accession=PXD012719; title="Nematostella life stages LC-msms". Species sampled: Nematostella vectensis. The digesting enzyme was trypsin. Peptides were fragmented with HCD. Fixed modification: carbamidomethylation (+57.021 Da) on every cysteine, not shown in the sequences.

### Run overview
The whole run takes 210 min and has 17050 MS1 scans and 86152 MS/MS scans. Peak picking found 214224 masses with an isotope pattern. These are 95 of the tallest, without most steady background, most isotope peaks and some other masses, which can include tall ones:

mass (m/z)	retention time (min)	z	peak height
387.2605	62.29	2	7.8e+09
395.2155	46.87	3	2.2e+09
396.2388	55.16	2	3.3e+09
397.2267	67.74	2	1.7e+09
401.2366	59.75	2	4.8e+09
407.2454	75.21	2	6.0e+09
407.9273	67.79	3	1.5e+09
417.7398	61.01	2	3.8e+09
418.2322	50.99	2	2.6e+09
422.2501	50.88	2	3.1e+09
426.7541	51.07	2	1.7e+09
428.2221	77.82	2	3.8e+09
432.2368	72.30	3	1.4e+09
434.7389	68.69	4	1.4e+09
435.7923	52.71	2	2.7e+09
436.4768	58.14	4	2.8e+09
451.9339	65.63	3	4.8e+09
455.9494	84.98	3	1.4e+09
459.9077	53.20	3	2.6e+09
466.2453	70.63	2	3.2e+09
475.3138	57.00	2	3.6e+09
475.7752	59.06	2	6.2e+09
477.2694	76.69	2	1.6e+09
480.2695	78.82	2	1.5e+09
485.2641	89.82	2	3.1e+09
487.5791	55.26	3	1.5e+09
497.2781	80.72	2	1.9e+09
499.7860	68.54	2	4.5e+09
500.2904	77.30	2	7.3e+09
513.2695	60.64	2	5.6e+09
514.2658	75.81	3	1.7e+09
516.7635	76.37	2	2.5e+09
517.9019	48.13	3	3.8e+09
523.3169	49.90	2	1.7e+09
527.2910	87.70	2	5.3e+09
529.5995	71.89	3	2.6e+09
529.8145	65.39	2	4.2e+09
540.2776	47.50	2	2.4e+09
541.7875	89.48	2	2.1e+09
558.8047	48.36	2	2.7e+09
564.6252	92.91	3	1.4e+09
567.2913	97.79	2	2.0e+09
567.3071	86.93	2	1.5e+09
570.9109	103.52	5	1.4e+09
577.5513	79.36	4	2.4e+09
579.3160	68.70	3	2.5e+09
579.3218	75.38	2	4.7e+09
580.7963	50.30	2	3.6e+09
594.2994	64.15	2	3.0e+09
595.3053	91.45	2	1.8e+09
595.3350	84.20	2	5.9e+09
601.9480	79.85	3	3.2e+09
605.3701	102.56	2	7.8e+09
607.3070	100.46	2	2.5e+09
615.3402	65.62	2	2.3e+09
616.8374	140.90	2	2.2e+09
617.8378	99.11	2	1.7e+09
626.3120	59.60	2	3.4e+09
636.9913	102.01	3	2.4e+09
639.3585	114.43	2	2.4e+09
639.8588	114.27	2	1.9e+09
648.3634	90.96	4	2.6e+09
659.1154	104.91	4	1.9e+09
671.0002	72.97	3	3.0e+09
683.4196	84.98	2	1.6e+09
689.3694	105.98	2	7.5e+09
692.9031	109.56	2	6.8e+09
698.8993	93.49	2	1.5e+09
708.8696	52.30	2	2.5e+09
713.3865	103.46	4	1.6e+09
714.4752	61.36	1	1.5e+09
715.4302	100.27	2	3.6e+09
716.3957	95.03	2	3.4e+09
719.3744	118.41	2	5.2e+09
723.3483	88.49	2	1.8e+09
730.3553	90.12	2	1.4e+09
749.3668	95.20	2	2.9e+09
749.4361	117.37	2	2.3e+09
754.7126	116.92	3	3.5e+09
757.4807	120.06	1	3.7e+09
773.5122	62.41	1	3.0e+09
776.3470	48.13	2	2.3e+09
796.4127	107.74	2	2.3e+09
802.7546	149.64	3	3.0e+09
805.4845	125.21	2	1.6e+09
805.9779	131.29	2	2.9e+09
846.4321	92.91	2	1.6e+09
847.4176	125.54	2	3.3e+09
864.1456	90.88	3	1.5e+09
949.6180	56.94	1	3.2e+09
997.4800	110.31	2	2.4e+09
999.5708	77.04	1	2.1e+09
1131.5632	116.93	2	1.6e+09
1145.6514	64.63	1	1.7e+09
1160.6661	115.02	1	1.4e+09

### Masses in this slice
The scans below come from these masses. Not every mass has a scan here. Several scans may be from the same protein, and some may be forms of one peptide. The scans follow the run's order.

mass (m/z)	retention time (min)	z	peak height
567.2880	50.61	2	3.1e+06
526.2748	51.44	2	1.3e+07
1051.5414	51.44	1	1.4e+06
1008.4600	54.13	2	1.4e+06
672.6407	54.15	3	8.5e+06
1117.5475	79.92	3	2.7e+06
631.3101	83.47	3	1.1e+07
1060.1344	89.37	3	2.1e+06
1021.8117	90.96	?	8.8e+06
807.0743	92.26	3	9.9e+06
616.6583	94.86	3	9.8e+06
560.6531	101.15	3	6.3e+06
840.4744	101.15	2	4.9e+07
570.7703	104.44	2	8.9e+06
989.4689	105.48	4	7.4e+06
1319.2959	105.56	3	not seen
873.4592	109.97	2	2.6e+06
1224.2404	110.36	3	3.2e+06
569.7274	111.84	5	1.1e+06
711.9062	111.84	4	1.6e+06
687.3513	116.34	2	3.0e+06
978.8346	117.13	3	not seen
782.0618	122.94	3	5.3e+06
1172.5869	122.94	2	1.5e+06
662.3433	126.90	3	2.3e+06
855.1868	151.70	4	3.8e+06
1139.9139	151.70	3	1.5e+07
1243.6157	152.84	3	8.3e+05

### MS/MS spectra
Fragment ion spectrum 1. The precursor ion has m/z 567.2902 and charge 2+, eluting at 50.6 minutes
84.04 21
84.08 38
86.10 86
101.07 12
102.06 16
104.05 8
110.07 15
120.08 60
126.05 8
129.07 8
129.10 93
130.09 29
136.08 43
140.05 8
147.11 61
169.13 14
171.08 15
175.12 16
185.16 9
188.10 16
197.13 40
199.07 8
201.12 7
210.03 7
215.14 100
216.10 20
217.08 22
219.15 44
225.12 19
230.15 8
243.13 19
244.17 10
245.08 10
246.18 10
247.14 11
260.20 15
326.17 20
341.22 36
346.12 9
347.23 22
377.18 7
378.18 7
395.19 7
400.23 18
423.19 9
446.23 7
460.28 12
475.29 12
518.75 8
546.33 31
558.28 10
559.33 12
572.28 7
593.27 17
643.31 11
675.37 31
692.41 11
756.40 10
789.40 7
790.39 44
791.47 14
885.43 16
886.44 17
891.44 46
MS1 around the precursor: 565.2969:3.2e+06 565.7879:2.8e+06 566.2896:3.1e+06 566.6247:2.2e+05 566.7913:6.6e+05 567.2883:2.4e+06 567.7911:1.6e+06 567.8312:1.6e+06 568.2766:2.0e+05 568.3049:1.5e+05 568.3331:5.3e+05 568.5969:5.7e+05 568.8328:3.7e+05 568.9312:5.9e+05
Shortlist:
1. ELTDEAQTVK (confidence 99%)
Protein: NSFL1 cofactor p47 (NEMVEDRAFT_v1g113586, A7SCW2)
Fragment assignments: Imm-E-H2O at 84.04, Imm-K-NH3 at 84.08, Imm-L/I at 86.10, Imm-Q at 101.07, a1+ at 102.06, y1-H2O+ at 129.10, y1-NH3+ at 130.09, y1+ at 147.11, internal TD-H2O at 199.07, internal TV at 201.12, a2+ at 215.14, internal TD at 217.08, b2-H2O+ at 225.12, b2+ at 243.13, internal DE at 245.08, y2+ at 246.18, b3-H2O+ at 326.17, internal TDE at 346.12, y3+ at 347.23, y8++ at 446.23, y4+ at 475.29, y5+ at 546.33, parent-H2O++ at 558.28, y6+ at 675.37, y7+ at 790.39, y8+ at 891.44

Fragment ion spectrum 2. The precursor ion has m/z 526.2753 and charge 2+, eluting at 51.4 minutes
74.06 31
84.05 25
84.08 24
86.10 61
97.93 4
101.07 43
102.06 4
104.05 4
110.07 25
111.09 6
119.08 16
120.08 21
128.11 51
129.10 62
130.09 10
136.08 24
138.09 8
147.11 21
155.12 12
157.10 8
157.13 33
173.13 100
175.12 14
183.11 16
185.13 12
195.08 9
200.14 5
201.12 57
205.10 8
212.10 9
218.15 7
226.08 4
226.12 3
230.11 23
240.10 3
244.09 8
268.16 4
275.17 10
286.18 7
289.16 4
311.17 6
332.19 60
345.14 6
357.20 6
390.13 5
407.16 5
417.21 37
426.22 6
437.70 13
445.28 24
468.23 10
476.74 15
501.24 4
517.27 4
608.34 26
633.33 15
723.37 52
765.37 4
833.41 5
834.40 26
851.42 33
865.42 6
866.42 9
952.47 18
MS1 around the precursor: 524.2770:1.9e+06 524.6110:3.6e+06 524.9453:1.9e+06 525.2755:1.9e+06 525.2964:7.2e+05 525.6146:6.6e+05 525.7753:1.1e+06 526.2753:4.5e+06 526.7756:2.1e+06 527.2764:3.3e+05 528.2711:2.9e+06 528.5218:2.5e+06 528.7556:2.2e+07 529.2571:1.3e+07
Shortlist:
1. VTQDYLGGAK (confidence 99%)
Protein: Propionyl-CoA carboxylase beta chain, mitochondrial (NEMVEDRAFT_v1g188859, A7SED5)
Fragment assignments: Imm-T at 74.06, Imm-Q-NH3 at 84.05, Imm-K-NH3 at 84.08, Imm-L/I at 86.10, Imm-Q at 101.07, y1-H2O+ at 129.10, y1-NH3+ at 130.09, Imm-Y at 136.08, y1+ at 147.11, a2+ at 173.13, b2-H2O+ at 183.11, y2-H2O+ at 200.14, b2+ at 201.12, internal TQ-H2O at 212.10, y2+ at 218.15, internal TQ at 230.11, internal QD at 244.09, y3+ at 275.17, b3-H2O+ at 311.17, y4+ at 332.19, internal TQD at 345.14, internal QDY at 407.16, y8-H2O++ at 417.21, y8++ at 426.22, y5+ at 445.28, y9-NH3++ at 468.23, y9++ at 476.74, parent-H2O++ at 517.27, y6+ at 608.34, y7+ at 723.37, y8-H2O+ at 833.41, b8+ at 834.40, y8+ at 851.42, y9+ at 952.47

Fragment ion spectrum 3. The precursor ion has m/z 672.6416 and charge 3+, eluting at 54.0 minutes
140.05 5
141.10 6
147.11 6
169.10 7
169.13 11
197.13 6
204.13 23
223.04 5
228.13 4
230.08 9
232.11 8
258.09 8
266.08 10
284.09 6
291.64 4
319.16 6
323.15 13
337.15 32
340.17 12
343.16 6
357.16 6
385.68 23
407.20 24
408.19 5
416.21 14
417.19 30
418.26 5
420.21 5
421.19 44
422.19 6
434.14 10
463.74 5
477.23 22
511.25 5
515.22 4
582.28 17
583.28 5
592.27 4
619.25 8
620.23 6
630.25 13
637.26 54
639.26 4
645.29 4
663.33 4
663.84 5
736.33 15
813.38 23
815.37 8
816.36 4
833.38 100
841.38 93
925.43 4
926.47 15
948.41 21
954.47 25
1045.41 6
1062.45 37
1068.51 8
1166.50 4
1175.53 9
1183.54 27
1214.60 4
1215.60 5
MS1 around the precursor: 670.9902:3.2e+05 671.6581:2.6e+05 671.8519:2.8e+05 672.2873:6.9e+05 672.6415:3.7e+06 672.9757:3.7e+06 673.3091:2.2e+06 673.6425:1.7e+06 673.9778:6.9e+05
Shortlist:
1. CVRPCPAINDPVCGTDGK (confidence 99%)
Protein: Kazal-like domain-containing protein (NEMVEDRAFT_v1g2890, A7S1Y7)
Fragment assignments: internal PA-CO at 141.10, y1+ at 147.11, internal PA at 169.10, internal PV-CO at 169.13, internal PV at 197.13, y2+ at 204.13, internal IN at 228.13, internal ND at 230.08, a2+ at 232.11, internal PC at 258.09, y3+ at 319.16, b5++ at 337.15, internal IND at 343.16, internal PVC at 357.16, b6++ at 385.68, y8-H2O++ at 408.19, b3+ at 416.21, y8++ at 417.19, y4+ at 420.21, b7++ at 421.19, internal CGTD at 434.14, y5+ at 477.23, internal RPCP at 511.25, internal PVCGT at 515.22, b10++ at 592.27, y6-H2O+ at 619.25, y6-NH3+ at 620.23, internal PVCGTD at 630.25, y6+ at 637.26, y7+ at 736.33, a7+ at 813.38, y8-H2O+ at 815.37, y8-NH3+ at 816.36, y8+ at 833.38, b7+ at 841.38, a8+ at 926.47, y9+ at 948.41, b8+ at 954.47, y10+ at 1062.45, b9+ at 1068.51, b10-NH3+ at 1166.50, y11+ at 1175.53, b10+ at 1183.54

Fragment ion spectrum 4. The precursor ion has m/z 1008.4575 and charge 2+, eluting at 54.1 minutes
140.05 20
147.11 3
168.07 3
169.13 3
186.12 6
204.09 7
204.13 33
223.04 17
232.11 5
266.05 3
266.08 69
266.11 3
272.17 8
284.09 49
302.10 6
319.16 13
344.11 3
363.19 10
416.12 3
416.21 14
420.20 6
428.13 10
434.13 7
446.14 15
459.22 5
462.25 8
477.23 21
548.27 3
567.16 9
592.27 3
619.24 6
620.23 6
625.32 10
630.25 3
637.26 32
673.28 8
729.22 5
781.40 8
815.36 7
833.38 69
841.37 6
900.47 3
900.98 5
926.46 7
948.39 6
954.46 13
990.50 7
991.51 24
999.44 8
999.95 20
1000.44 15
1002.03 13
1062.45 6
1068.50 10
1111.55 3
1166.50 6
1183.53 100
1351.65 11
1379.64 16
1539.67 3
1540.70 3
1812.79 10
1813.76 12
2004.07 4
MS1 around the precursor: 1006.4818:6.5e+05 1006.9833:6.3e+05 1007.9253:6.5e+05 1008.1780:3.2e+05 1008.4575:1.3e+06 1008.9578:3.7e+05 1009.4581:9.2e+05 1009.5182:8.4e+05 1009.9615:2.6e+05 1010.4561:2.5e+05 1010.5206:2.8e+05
The same neutral mass as scan 3, at another charge and at about the same time. Recurring here: scan 3's y2+, y3+, y4+, y5+, y6+, y8+, y9+ and y10+.
Shortlist:
1. CVRPCPAINDPVCGTDGK (confidence 99%)
Protein: Kazal-like domain-containing protein (NEMVEDRAFT_v1g2890, A7S1Y7)
Fragment assignments: y1+ at 147.11, y2-H2O+ at 186.12, y2+ at 204.13, a2+ at 232.11, y3+ at 319.16, b3+ at 416.21, y4+ at 420.20, internal CGTD at 434.13, y5-H2O+ at 459.22, y5+ at 477.23, b10++ at 592.27, y6-H2O+ at 619.24, y6-NH3+ at 620.23, y6+ at 637.26, b5+ at 673.28, y8-H2O+ at 815.36, y8+ at 833.38, b7+ at 841.37, y9+ at 948.39, b8+ at 954.46, parent-H2O++ at 999.44, parent-NH3++ at 999.95, y10+ at 1062.45, b9+ at 1068.50, b10-NH3+ at 1166.50, b10+ at 1183.53, a12+ at 1351.65, b12+ at 1379.64, b13+ at 1539.67, b16+ at 1812.79

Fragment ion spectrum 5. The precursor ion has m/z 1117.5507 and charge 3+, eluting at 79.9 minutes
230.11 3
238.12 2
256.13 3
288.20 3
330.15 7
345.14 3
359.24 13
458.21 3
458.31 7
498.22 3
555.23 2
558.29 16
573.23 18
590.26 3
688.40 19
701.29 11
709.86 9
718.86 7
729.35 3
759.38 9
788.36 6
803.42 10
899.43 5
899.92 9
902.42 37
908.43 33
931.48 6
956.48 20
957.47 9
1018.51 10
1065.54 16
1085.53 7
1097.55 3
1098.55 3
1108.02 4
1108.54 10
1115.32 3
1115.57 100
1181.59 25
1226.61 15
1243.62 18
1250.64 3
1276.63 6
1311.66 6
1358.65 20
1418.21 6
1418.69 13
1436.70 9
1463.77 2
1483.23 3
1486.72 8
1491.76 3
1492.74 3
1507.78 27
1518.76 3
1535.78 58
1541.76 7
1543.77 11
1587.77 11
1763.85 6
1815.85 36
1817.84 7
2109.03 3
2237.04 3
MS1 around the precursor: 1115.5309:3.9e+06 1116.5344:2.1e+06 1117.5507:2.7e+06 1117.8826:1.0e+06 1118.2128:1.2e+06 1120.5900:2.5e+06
Shortlist:
1. LGDTEGGVARPQPGTVPMTQDQPSQDTEVALR (confidence 99%)
Protein: NSFL1 cofactor p47 (NEMVEDRAFT_v1g113586, A7SCW2)
Fragment assignments: internal TQ at 230.11, internal PGT-H2O at 238.12, internal PGT at 256.13, y2+ at 288.20, internal PMT at 330.15, internal TQD at 345.14, y3+ at 359.24, internal PMTQ at 458.21, y4+ at 458.31, b5-H2O+ at 498.22, y10++ at 558.29, internal PMTQD at 573.23, y6+ at 688.40, b15-H2O++ at 709.86, b15++ at 718.86, b8+ at 729.35, b16-H2O++ at 759.38, y7+ at 803.42, y16-H2O++ at 899.43, y16-NH3++ at 899.92, y16++ at 908.43, y8+ at 931.48, b10+ at 956.48, y9+ at 1018.51, y20++ at 1085.53, y10-H2O+ at 1097.55, y10-NH3+ at 1098.55, y10+ at 1115.57, b12+ at 1181.59, y11-NH3+ at 1226.61, y11+ at 1243.62, y24++ at 1311.66, y12+ at 1358.65, y27++ at 1418.21, b15-H2O+ at 1418.69, b15+ at 1436.70, y13+ at 1486.72, a16+ at 1507.78, b16-NH3+ at 1518.76, b16+ at 1535.78, y14+ at 1587.77, b18+ at 1763.85, y16+ at 1815.85

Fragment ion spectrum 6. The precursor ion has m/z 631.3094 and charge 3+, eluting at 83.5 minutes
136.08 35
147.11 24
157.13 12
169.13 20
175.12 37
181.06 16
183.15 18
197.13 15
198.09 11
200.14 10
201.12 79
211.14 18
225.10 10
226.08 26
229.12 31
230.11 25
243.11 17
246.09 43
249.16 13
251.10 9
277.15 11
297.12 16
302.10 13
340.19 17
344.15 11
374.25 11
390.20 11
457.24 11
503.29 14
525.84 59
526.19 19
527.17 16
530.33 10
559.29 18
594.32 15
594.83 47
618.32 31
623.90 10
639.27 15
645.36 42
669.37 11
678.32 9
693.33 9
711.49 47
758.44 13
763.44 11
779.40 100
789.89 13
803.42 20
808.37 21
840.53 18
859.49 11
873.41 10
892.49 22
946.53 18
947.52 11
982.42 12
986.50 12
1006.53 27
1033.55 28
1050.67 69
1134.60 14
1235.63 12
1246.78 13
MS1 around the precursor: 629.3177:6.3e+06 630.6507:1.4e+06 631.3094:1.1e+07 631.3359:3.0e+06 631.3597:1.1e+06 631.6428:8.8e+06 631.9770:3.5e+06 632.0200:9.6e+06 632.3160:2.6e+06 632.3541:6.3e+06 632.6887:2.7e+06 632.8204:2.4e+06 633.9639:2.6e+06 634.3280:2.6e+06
Shortlist:
1. QNADDITQNIFEEAKR (confidence 99%)
Protein: NSFL1 cofactor p47 (NEMVEDRAFT_v1g113586, A7SCW2)
Fragment assignments: y1+ at 175.12, b2-H2O+ at 225.10, b2-NH3+ at 226.08, b2+ at 243.11, b3-NH3+ at 297.12, internal ADD at 302.10, internal TQN at 344.15, y3+ at 374.25, y6++ at 390.20, internal ITQN at 457.24, y4+ at 503.29, b5-H2O+ at 526.19, b5-NH3+ at 527.17, y10++ at 618.32, b6-H2O+ at 639.27, y6+ at 779.40, y13++ at 789.89, y7+ at 892.49, b9-H2O+ at 982.42, y8+ at 1006.53, y9+ at 1134.60, y10+ at 1235.63

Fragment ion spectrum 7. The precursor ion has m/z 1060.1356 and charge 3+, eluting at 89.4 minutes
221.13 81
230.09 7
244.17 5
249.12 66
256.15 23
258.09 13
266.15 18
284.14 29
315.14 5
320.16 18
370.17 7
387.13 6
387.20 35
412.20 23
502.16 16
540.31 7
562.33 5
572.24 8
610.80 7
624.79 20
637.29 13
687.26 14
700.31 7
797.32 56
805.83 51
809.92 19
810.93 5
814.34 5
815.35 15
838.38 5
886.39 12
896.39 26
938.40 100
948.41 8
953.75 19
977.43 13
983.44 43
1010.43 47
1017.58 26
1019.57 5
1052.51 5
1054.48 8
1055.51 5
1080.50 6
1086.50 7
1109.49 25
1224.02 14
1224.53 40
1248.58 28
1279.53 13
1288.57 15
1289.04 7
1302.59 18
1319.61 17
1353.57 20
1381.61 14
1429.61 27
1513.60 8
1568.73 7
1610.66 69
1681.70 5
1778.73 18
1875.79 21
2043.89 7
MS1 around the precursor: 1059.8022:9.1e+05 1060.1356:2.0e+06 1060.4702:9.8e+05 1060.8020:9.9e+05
Shortlist:
1. TFAPWQCDKPAPPAPCEDVNVCSYPDR as its M+1 isotope (confidence 99%)
Protein: NodB homology domain-containing protein (NEMVEDRAFT_v1g140878, A7T0W4)
Fragment assignments: a2+ at 221.13, internal PC-CO at 230.09, b2+ at 249.12, internal PW-CO at 256.15, internal PC at 258.09, internal PAP at 266.15, internal PW at 284.14, internal WQ at 315.14, b3+ at 320.16, y3-NH3+ at 370.17, internal PCE at 387.13, y3+ at 387.20, internal PWQ at 412.20, internal PCED at 502.16, y5+ at 637.29, internal PWQCD at 687.26, y6+ at 797.32, y13++ at 805.83, internal PWQCDK at 815.35, y7+ at 896.39, y16++ at 938.40, b17++ at 977.43, y8+ at 1010.43, y19++ at 1086.50, y9+ at 1109.49, y21++ at 1224.02, y10+ at 1224.53, y22-NH3++ at 1279.53, b11+ at 1302.59, y11+ at 1353.57, y24++ at 1429.61, y12+ at 1513.60, y13+ at 1610.66, y14+ at 1681.70, y15+ at 1778.73, y16+ at 1875.79, y18+ at 2043.89

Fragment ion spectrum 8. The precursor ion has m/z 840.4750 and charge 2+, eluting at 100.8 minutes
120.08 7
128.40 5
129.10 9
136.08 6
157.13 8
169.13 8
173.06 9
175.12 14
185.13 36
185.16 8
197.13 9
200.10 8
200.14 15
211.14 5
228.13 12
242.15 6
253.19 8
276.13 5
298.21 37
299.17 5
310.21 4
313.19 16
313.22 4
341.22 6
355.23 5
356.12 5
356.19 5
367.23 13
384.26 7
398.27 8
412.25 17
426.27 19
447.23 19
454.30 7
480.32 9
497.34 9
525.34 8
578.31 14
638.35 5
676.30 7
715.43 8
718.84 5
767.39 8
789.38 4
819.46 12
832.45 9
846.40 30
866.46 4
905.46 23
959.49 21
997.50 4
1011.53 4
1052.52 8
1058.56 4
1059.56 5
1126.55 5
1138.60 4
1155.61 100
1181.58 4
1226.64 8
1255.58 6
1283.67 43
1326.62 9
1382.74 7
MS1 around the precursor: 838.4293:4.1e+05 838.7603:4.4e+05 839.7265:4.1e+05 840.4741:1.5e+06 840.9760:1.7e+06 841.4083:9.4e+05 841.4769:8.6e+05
Shortlist:
1. ALLVGAPVIGLNDSGGAR (confidence 99%)
Protein: Propionyl-CoA carboxylase beta chain, mitochondrial (NEMVEDRAFT_v1g188859, A7SED5)
Fragment assignments: a2+ at 157.13, internal PV-CO at 169.13, y1+ at 175.12, b2+ at 185.13, internal PV at 197.13, internal LN-CO at 200.14, internal LN at 228.13, b3+ at 298.21, internal PVI at 310.21, internal LVGA at 341.22, internal PVIG at 367.23, y5+ at 447.23, b5+ at 454.30, internal PVIGL at 480.32, a6+ at 497.34, b6+ at 525.34, y12++ at 578.31, y7+ at 676.30, y8+ at 789.38, y9+ at 846.40, y10+ at 959.49, y11+ at 1058.56, y11+ iso1 at 1059.56, y12+ at 1155.61, y13+ at 1226.64, y14+ at 1283.67, y15+ at 1382.74

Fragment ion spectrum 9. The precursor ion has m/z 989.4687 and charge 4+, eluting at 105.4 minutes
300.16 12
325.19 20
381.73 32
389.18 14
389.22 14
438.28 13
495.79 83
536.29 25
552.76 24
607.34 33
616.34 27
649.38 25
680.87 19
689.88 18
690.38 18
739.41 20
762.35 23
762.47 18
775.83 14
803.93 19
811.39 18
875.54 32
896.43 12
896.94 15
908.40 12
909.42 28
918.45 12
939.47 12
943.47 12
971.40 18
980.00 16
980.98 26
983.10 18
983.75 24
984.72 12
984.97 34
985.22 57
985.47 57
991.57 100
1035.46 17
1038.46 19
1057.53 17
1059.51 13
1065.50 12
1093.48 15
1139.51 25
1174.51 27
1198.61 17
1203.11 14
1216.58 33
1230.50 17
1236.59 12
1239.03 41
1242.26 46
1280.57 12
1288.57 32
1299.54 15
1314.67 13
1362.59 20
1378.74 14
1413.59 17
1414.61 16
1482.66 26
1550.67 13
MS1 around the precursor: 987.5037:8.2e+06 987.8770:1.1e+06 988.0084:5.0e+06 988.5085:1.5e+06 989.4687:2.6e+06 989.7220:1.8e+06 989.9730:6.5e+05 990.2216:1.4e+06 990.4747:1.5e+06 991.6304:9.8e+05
Shortlist:
1. ERLHLLLDPGSFVEYDKYVEHNCTEFNMQNQK as its M+1 isotope (confidence 99%)
Protein: Propionyl-CoA carboxylase beta chain, mitochondrial (NEMVEDRAFT_v1g188859, A7SED5)
Fragment assignments: b5++ at 325.19, b6++ at 381.73, internal PGSF at 389.18, y3+ at 389.22, b7++ at 438.28, b8++ at 495.79, b4+ at 536.29, b11-H2O++ at 607.34, b11++ at 616.34, b5+ at 649.38, b12-H2O++ at 680.87, b12++ at 689.88, b12++ iso1 at 690.38, b13++ at 739.41, y6+ at 762.35, b6+ at 762.47, y12++ at 775.83, b14++ at 803.93, b7+ at 875.54, y21+++ at 908.40, y7+ at 909.42, y15++ at 971.40, parent-H2O++++ at 984.72, parent-NH3++++ at 984.97, parent-NH3++++ iso1 at 985.22, parent-NH3++++ iso2 at 985.47, y16++ at 1035.46, y8+ at 1038.46, y9+ at 1139.51, y18++ at 1174.51, y19-NH3++ at 1230.50, y19++ at 1239.03, y20++ at 1288.57, y10+ at 1299.54, b12+ at 1378.74, y11+ at 1413.59, y24++ at 1482.66, y12+ at 1550.67

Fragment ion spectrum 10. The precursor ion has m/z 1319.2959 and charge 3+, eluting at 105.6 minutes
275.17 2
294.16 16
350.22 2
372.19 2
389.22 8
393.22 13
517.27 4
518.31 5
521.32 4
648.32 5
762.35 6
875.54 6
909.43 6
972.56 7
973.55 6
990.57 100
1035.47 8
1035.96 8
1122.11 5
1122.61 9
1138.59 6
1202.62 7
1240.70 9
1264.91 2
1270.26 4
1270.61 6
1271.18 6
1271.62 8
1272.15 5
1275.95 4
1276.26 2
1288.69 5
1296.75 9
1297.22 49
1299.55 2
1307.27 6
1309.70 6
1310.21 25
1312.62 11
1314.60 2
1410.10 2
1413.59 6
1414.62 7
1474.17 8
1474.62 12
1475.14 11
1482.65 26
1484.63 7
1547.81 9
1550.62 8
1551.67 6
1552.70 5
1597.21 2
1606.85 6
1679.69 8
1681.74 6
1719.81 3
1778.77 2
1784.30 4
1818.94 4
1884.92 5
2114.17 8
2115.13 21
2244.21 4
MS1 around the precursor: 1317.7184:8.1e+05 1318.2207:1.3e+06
Shortlist:
1. ERLHLLLDPGSFVEYDKYVEHNCTEFNMQNQK as its M+2 isotope (confidence 90%)
Protein: Propionyl-CoA carboxylase beta chain, mitochondrial (NEMVEDRAFT_v1g188859, A7SED5)
Fragment assignments: y2+ at 275.17, y3-NH3+ at 372.19, y3+ at 389.22, y4+ at 517.27, y5+ at 648.32, y6+ at 762.35, b7+ at 875.54, y7+ at 909.43, b8-H2O+ at 972.56, b8-NH3+ at 973.55, b8+ at 990.57, y16++ at 1035.47, b20++ at 1202.62, y10+ at 1299.55, parent-H2O+++ at 1312.62, y11+ at 1413.59, y24++ at 1482.65, y12+ at 1550.62, b14+ at 1606.85, y13+ at 1679.69, y14+ at 1778.77, b16+ at 1884.92

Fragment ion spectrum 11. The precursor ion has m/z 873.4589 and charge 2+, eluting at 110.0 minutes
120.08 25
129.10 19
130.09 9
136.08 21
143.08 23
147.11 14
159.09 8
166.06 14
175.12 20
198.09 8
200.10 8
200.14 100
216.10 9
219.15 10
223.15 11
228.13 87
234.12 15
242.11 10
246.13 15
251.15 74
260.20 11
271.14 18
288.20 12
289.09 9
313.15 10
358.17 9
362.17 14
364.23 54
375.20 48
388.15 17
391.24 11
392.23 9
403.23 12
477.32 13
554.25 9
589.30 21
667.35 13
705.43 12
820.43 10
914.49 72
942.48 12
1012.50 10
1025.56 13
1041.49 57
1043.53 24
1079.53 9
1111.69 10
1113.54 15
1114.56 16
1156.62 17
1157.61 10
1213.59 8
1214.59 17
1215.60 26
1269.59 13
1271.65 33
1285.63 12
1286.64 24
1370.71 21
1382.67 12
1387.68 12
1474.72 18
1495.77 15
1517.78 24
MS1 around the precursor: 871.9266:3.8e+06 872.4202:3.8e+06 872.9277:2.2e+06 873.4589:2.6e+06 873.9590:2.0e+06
Shortlist:
1. LHLLLDPGSFVEYDK (confidence 90%)
Protein: Propionyl-CoA carboxylase beta chain, mitochondrial (NEMVEDRAFT_v1g188859, A7SED5)
Fragment assignments: Imm-F at 120.08, y1-H2O+ at 129.10, y1-NH3+ at 130.09, Imm-Y at 136.08, y1+ at 147.11, a2+ at 223.15, internal PGS at 242.11, b2+ at 251.15, b3+ at 364.23, b4+ at 477.32, y4+ at 554.25, b6+ at 705.43, y9+ at 1041.49, y11+ at 1269.59, y12+ at 1382.67, y13+ at 1495.77

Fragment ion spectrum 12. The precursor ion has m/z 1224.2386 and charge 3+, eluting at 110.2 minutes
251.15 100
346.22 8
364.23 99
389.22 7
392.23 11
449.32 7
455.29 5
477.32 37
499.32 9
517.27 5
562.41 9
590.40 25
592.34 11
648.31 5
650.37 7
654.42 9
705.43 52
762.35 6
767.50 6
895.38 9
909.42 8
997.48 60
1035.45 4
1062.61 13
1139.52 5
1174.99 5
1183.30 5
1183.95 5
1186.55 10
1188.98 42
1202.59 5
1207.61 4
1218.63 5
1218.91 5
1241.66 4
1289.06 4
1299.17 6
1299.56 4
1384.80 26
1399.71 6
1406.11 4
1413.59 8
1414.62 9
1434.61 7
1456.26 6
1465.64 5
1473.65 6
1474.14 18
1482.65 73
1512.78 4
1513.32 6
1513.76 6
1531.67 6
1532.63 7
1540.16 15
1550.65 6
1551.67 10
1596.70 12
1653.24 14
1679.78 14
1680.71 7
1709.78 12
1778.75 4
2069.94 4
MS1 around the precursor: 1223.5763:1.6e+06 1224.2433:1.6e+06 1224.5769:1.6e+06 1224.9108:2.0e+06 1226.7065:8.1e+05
Shortlist:
1. LHLLLDPGSFVEYDKYVEHNCTEFNMQNQK as its M+2 isotope (confidence 99%)
Protein: Propionyl-CoA carboxylase beta chain, mitochondrial (NEMVEDRAFT_v1g188859, A7SED5)
Fragment assignments: b2+ at 251.15, b3-H2O+ at 346.22, b3+ at 364.23, y3+ at 389.22, a4+ at 449.32, internal LLLD at 455.29, b4+ at 477.32, y4+ at 517.27, a5+ at 562.41, b5+ at 590.40, y5+ at 648.31, b6+ at 705.43, y6+ at 762.35, y7+ at 909.42, y16++ at 1035.45, y9+ at 1139.52, y11+ at 1413.59, y24-H2O++ at 1473.65, y24-NH3++ at 1474.14, y24++ at 1482.65, y12-H2O+ at 1532.63, y25++ at 1540.16, y12+ at 1550.65, y26++ at 1596.70, y27++ at 1653.24, y28++ at 1709.78, y14+ at 1778.75, y16+ at 2069.94

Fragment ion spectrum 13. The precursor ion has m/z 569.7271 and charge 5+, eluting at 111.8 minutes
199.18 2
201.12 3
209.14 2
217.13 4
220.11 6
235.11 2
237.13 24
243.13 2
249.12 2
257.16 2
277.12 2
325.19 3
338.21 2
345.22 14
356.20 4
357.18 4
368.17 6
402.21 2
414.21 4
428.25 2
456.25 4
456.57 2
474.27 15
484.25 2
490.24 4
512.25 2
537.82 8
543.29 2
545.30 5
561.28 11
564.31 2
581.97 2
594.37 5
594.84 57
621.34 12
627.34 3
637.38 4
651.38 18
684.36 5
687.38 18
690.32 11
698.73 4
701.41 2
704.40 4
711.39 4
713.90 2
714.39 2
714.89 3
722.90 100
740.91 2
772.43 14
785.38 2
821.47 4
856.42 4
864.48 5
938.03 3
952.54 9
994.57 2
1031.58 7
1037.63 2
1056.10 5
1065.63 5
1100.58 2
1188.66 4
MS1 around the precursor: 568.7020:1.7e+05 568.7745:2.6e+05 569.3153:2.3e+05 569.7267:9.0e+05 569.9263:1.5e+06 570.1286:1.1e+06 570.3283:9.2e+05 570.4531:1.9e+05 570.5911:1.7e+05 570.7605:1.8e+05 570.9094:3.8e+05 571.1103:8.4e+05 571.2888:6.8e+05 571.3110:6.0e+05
Shortlist:
1. VHMNLLRPINIVAGERPLSIFEAVR (confidence 99%)
Protein: Uncharacterized protein (NEMVEDRAFT_v1g103035, A7S3I3)
Fragment assignments: internal LS at 201.12, a2+ at 209.14, b2+ at 237.13, internal FE-CO at 249.12, y2-NH3+ at 257.16, internal FE at 277.12, internal PIN at 325.19, y3+ at 345.22, internal VAGE at 357.18, b3+ at 368.17, internal AGER at 414.21, y4+ at 474.27, b9++ at 537.82, b10++ at 594.84, y5+ at 621.34, b11++ at 651.38, y12++ at 687.38, b19+++ at 704.40, y13-H2O++ at 713.90, y13-NH3++ at 714.39, y13++ at 722.90, y14++ at 772.43, b7+ at 864.48, y9+ at 1031.58, b19++ at 1056.10, b10+ at 1188.66

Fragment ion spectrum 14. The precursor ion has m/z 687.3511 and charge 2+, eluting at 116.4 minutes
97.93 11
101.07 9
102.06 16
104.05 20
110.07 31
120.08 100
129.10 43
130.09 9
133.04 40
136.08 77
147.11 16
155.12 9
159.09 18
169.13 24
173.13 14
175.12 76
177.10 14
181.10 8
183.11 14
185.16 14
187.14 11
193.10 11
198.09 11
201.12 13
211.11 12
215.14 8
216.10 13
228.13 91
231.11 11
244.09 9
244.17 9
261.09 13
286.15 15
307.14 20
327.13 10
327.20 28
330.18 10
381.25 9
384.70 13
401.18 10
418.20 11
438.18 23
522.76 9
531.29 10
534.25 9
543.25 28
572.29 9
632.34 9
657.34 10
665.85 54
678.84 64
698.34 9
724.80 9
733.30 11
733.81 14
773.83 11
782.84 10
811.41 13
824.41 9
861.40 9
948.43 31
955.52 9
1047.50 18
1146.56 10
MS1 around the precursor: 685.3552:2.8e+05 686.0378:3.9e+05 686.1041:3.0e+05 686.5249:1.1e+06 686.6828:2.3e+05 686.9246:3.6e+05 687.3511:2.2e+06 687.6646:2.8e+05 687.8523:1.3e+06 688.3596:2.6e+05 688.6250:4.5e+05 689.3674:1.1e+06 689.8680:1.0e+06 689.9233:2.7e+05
Shortlist:
1. LNVVSYFIMCK (confidence 99%)
Protein: 17-beta-hydroxysteroid dehydrogenase 14 (NEMVEDRAFT_v1g244933, A7SFM0)
Fragment assignments: Imm-M at 104.05, Imm-F at 120.08, y1-H2O+ at 129.10, y1-NH3+ at 130.09, Imm-C(cam) at 133.04, Imm-Y at 136.08, y1+ at 147.11, b2-NH3+ at 211.11, b2+ at 228.13, y2+ at 307.14, b3+ at 327.20, y3+ at 438.18, y4-NH3+ at 534.25, parent-NH3++ at 678.84, y5+ at 698.34, y6+ at 861.40, y7+ at 948.43, y8+ at 1047.50, y9+ at 1146.56

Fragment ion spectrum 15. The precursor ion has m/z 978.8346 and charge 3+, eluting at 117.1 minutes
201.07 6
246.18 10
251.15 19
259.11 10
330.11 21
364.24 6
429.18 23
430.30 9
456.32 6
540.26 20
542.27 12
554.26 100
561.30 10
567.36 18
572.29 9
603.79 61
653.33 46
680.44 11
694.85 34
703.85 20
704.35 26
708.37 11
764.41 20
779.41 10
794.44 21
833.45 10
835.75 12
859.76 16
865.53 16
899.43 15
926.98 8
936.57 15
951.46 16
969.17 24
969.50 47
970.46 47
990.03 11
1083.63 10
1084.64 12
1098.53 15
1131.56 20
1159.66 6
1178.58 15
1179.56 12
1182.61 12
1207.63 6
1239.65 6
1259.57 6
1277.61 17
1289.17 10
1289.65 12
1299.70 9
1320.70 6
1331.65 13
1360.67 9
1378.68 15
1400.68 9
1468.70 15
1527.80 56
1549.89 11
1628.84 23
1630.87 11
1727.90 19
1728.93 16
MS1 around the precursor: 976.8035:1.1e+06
Shortlist: no reliable match

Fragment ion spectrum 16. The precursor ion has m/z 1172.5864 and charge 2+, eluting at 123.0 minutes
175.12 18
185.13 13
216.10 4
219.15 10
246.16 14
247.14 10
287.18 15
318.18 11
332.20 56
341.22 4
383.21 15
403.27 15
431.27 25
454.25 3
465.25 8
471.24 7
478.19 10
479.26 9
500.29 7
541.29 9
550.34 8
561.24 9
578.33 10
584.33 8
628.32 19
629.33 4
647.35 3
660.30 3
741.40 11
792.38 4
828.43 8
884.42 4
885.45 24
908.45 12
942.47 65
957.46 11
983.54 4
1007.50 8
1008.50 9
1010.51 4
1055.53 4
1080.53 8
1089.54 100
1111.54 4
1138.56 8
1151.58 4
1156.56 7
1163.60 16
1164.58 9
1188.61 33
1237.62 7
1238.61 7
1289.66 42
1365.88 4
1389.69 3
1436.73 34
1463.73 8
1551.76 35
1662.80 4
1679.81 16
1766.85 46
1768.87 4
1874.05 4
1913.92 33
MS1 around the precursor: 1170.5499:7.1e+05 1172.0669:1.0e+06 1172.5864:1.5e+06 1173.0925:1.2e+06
Shortlist:
1. LAFVFSQDFTVFGGSLSSAHAR (confidence 99%)
Protein: Propionyl-CoA carboxylase beta chain, mitochondrial (NEMVEDRAFT_v1g188859, A7SED5)
Fragment assignments: y1+ at 175.12, b2+ at 185.13, internal SQ at 216.10, internal FV-CO at 219.15, y2+ at 246.16, internal FV at 247.14, internal AFV at 318.18, b3+ at 332.20, y3+ at 383.21, a4+ at 403.27, b4+ at 431.27, y4+ at 454.25, internal AFVF at 465.25, internal FSQD at 478.19, y5+ at 541.29, a5+ at 550.34, b5+ at 578.33, y6+ at 628.32, b6-H2O+ at 647.35, y7+ at 741.40, y8+ at 828.43, y9+ at 885.45, b8+ at 908.45, y10+ at 942.47, y18++ at 957.46, y20++ at 1080.53, y11+ at 1089.54, b10-H2O+ at 1138.56, b10+ at 1156.56, y12+ at 1188.61, b11-H2O+ at 1237.62, b11-NH3+ at 1238.61, y13+ at 1289.66, y14+ at 1436.73, y15+ at 1551.76, y16-NH3+ at 1662.80, y16+ at 1679.81, y17+ at 1766.85, y18+ at 1913.92

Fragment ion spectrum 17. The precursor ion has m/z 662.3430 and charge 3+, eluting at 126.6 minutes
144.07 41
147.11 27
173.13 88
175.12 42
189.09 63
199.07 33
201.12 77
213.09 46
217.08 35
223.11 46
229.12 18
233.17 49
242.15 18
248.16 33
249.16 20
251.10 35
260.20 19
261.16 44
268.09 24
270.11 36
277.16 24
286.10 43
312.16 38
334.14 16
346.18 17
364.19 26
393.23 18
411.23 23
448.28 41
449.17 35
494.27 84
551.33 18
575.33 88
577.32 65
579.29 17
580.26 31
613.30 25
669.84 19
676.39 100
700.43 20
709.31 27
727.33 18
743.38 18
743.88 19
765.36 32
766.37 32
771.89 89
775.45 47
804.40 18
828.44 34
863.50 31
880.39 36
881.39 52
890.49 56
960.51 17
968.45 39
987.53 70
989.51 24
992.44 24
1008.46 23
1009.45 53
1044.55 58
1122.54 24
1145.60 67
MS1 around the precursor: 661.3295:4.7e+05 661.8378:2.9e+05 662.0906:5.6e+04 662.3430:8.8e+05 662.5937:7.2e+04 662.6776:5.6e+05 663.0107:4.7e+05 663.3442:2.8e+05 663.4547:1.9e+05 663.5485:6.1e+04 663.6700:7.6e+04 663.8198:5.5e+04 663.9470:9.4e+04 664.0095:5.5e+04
Shortlist:
1. DTSYLFITGPDVVETVTK (confidence 99%)
Protein: Propionyl-CoA carboxylase beta chain, mitochondrial (NEMVEDRAFT_v1g188859, A7SED5)
Fragment assignments: y1+ at 147.11, a2+ at 189.09, b2-H2O+ at 199.07, b2+ at 217.08, y2+ at 248.16, internal GPD at 270.11, b3-H2O+ at 286.10, internal PDV at 312.16, internal SYL-H2O at 346.18, internal SYL at 364.19, internal PDVV at 411.23, y4+ at 448.28, b4-H2O+ at 449.17, y9++ at 494.27, y5+ at 577.32, b5+ at 580.26, y6+ at 676.39, b6-H2O+ at 709.31, b6+ at 727.33, y7+ at 775.45, y8+ at 890.49, y9+ at 987.53, y10+ at 1044.55, y11+ at 1145.60

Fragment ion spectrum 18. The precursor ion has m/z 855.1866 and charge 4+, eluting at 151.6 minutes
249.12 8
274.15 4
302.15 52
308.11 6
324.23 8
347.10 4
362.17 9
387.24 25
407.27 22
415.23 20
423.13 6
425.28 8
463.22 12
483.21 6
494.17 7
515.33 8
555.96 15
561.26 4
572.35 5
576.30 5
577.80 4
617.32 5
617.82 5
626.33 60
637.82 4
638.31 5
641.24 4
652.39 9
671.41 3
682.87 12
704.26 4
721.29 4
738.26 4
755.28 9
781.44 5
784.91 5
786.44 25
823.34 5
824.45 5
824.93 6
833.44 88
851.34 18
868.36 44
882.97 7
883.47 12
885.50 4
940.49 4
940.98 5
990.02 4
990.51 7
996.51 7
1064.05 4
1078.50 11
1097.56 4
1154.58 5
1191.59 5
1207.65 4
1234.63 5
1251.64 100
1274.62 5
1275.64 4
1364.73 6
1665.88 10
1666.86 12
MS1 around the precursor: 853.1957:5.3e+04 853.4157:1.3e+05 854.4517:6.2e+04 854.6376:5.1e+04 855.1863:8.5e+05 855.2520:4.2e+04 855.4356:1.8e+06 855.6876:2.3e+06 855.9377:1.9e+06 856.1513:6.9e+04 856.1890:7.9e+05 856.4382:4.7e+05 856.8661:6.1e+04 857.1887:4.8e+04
Shortlist:
1. FCDAFNIPIITFVDVPGFLPGTSQEHGGIIR (confidence 99%)
Protein: Propionyl-CoA carboxylase beta chain, mitochondrial (NEMVEDRAFT_v1g188859, A7SED5)
Fragment assignments: internal TF at 249.12, internal PGF at 302.15, b2+ at 308.11, internal IPI at 324.23, internal CDA at 347.10, internal FVD at 362.17, internal PGFL at 415.23, b3+ at 423.13, internal PIIT at 425.28, internal TFVD at 463.22, b4+ at 494.17, y5+ at 515.33, y16+++ at 555.96, y11++ at 577.80, y12-H2O++ at 617.32, y12-NH3++ at 617.82, y12++ at 626.33, b5+ at 641.24, y6+ at 652.39, internal PIITFV at 671.41, y13++ at 682.87, b6-NH3+ at 738.26, b6+ at 755.28, y7+ at 781.44, y15++ at 784.91, y16-NH3++ at 824.93, y16++ at 833.44, b7-NH3+ at 851.34, b7+ at 868.36, y17++ at 882.97, y17++ iso1 at 883.47, y18++ at 940.49, y18++ iso1 at 940.98, y19++ at 990.02, y19++ iso1 at 990.51, y9+ at 996.51, b9+ at 1078.50, y10+ at 1097.56, y11+ at 1154.58, b10+ at 1191.59, y12-NH3+ at 1234.63, y12+ at 1251.64, b11-H2O+ at 1274.62, y13+ at 1364.73, y16+ at 1665.88

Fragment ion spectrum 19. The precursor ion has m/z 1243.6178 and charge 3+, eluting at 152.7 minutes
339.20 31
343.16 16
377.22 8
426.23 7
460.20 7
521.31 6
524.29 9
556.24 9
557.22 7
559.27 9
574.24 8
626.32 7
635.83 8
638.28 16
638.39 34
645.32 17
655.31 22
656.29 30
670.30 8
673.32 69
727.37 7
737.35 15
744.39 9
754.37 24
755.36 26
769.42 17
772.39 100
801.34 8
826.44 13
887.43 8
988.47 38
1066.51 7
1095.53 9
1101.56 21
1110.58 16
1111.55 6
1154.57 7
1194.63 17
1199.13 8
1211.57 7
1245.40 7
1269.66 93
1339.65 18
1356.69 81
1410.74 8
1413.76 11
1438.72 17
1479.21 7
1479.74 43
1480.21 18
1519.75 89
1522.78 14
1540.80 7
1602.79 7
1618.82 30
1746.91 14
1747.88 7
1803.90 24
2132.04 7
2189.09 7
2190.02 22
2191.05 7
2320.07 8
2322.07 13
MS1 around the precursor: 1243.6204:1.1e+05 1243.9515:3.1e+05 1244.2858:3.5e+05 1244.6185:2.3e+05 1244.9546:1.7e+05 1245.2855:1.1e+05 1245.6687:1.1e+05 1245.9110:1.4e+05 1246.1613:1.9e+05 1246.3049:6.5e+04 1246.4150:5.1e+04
Shortlist:
1. NVESSGVVPQISLVMGPCAGGAVYSPAITDFTFMVK (confidence 99%)
Protein: Propionyl-CoA carboxylase beta chain, mitochondrial (NEMVEDRAFT_v1g188859, A7SED5)
Fragment assignments: internal PQI at 339.20, b3+ at 343.16, y3+ at 377.22, internal PQIS at 426.23, y4+ at 524.29, b6-H2O+ at 556.24, b6-NH3+ at 557.22, b6+ at 574.24, y11-H2O++ at 626.32, internal PQISLV at 638.39, a7+ at 645.32, b7-H2O+ at 655.31, b7-NH3+ at 656.29, b7+ at 673.32, a8+ at 744.39, b8-H2O+ at 754.37, b8-NH3+ at 755.36, b8+ at 772.39, y7+ at 887.43, y8+ at 988.47, y20++ at 1066.51, y9+ at 1101.56, b11+ at 1110.58, y10-H2O+ at 1154.57, y11+ at 1269.66, y12-NH3+ at 1339.65, y12+ at 1356.69, y28++ at 1479.21, y13+ at 1519.75, b15-H2O+ at 1522.78, b15+ at 1540.80, y14+ at 1618.82, y17+ at 1803.90, y20+ at 2132.04, y22+ at 2320.07

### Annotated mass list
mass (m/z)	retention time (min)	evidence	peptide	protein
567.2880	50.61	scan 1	ELTDEAQTVK	NSFL1 cofactor p47 (A7SCW2)
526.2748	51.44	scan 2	VTQDYLGGAK	Propionyl-CoA carboxylase beta chain, mitochondrial (A7SED5)
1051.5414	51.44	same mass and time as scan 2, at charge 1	VTQDYLGGAK	Propionyl-CoA carboxylase beta chain, mitochondrial (A7SED5)
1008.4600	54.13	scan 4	CVRPCPAINDPVCGTDGK	Kazal-like domain-containing protein (A7S1Y7)
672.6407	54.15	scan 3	CVRPCPAINDPVCGTDGK	Kazal-like domain-containing protein (A7S1Y7)
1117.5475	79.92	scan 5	LGDTEGGVARPQPGTVPMTQDQPSQDTEVALR	NSFL1 cofactor p47 (A7SCW2)
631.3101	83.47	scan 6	QNADDITQNIFEEAKR	NSFL1 cofactor p47 (A7SCW2)
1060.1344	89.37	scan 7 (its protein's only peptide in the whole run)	TFAPWQCDKPAPPAPCEDVNVCSYPDR as its M+1 isotope	NodB homology domain-containing protein (A7T0W4) (rests on one peptide)
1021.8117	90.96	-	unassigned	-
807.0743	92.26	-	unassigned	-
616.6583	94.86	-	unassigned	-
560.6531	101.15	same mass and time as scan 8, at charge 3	ALLVGAPVIGLNDSGGAR	Propionyl-CoA carboxylase beta chain, mitochondrial (A7SED5)
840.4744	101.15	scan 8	ALLVGAPVIGLNDSGGAR	Propionyl-CoA carboxylase beta chain, mitochondrial (A7SED5)
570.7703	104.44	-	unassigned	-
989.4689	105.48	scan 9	ERLHLLLDPGSFVEYDKYVEHNCTEFNMQNQK as its M+1 isotope	Propionyl-CoA carboxylase beta chain, mitochondrial (A7SED5)
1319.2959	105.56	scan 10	ERLHLLLDPGSFVEYDKYVEHNCTEFNMQNQK as its M+2 isotope	Propionyl-CoA carboxylase beta chain, mitochondrial (A7SED5)
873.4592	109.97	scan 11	LHLLLDPGSFVEYDK	Propionyl-CoA carboxylase beta chain, mitochondrial (A7SED5)
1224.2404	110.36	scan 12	LHLLLDPGSFVEYDKYVEHNCTEFNMQNQK as its M+2 isotope	Propionyl-CoA carboxylase beta chain, mitochondrial (A7SED5)
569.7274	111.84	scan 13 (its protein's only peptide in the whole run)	VHMNLLRPINIVAGERPLSIFEAVR	Uncharacterized protein (A7S3I3) (rests on one peptide)
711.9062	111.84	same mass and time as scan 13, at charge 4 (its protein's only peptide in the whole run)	VHMNLLRPINIVAGERPLSIFEAVR	Uncharacterized protein (A7S3I3) (rests on one peptide)
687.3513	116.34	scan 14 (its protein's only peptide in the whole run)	LNVVSYFIMCK	17-beta-hydroxysteroid dehydrogenase 14 (A7SFM0) (rests on one peptide)
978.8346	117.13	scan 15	unassigned	-
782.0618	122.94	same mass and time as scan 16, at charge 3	LAFVFSQDFTVFGGSLSSAHAR	Propionyl-CoA carboxylase beta chain, mitochondrial (A7SED5)
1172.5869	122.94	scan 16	LAFVFSQDFTVFGGSLSSAHAR	Propionyl-CoA carboxylase beta chain, mitochondrial (A7SED5)
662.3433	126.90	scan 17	DTSYLFITGPDVVETVTK	Propionyl-CoA carboxylase beta chain, mitochondrial (A7SED5)
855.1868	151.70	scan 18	FCDAFNIPIITFVDVPGFLPGTSQEHGGIIR	Propionyl-CoA carboxylase beta chain, mitochondrial (A7SED5)
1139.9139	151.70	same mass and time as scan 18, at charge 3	FCDAFNIPIITFVDVPGFLPGTSQEHGGIIR	Propionyl-CoA carboxylase beta chain, mitochondrial (A7SED5)
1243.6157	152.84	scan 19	NVESSGVVPQISLVMGPCAGGAVYSPAITDFTFMVK	Propionyl-CoA carboxylase beta chain, mitochondrial (A7SED5)

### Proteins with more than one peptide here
- Scans 1, 5 and 6: 3 peptides of NSFL1 cofactor p47 (NEMVEDRAFT_v1g113586, A7SCW2). These scans cover residues 139-154, 181-212 and 374-383 of its 397 residues.
- Scans 2, 8, 9, 10, 11, 12, 16, 17, 18 and 19: 9 peptides of Propionyl-CoA carboxylase beta chain, mitochondrial (NEMVEDRAFT_v1g188859, A7SED5). These scans cover residues 78-109, 126-147, 156-173, 191-244, 247-256 and 388-418 of its 547 residues.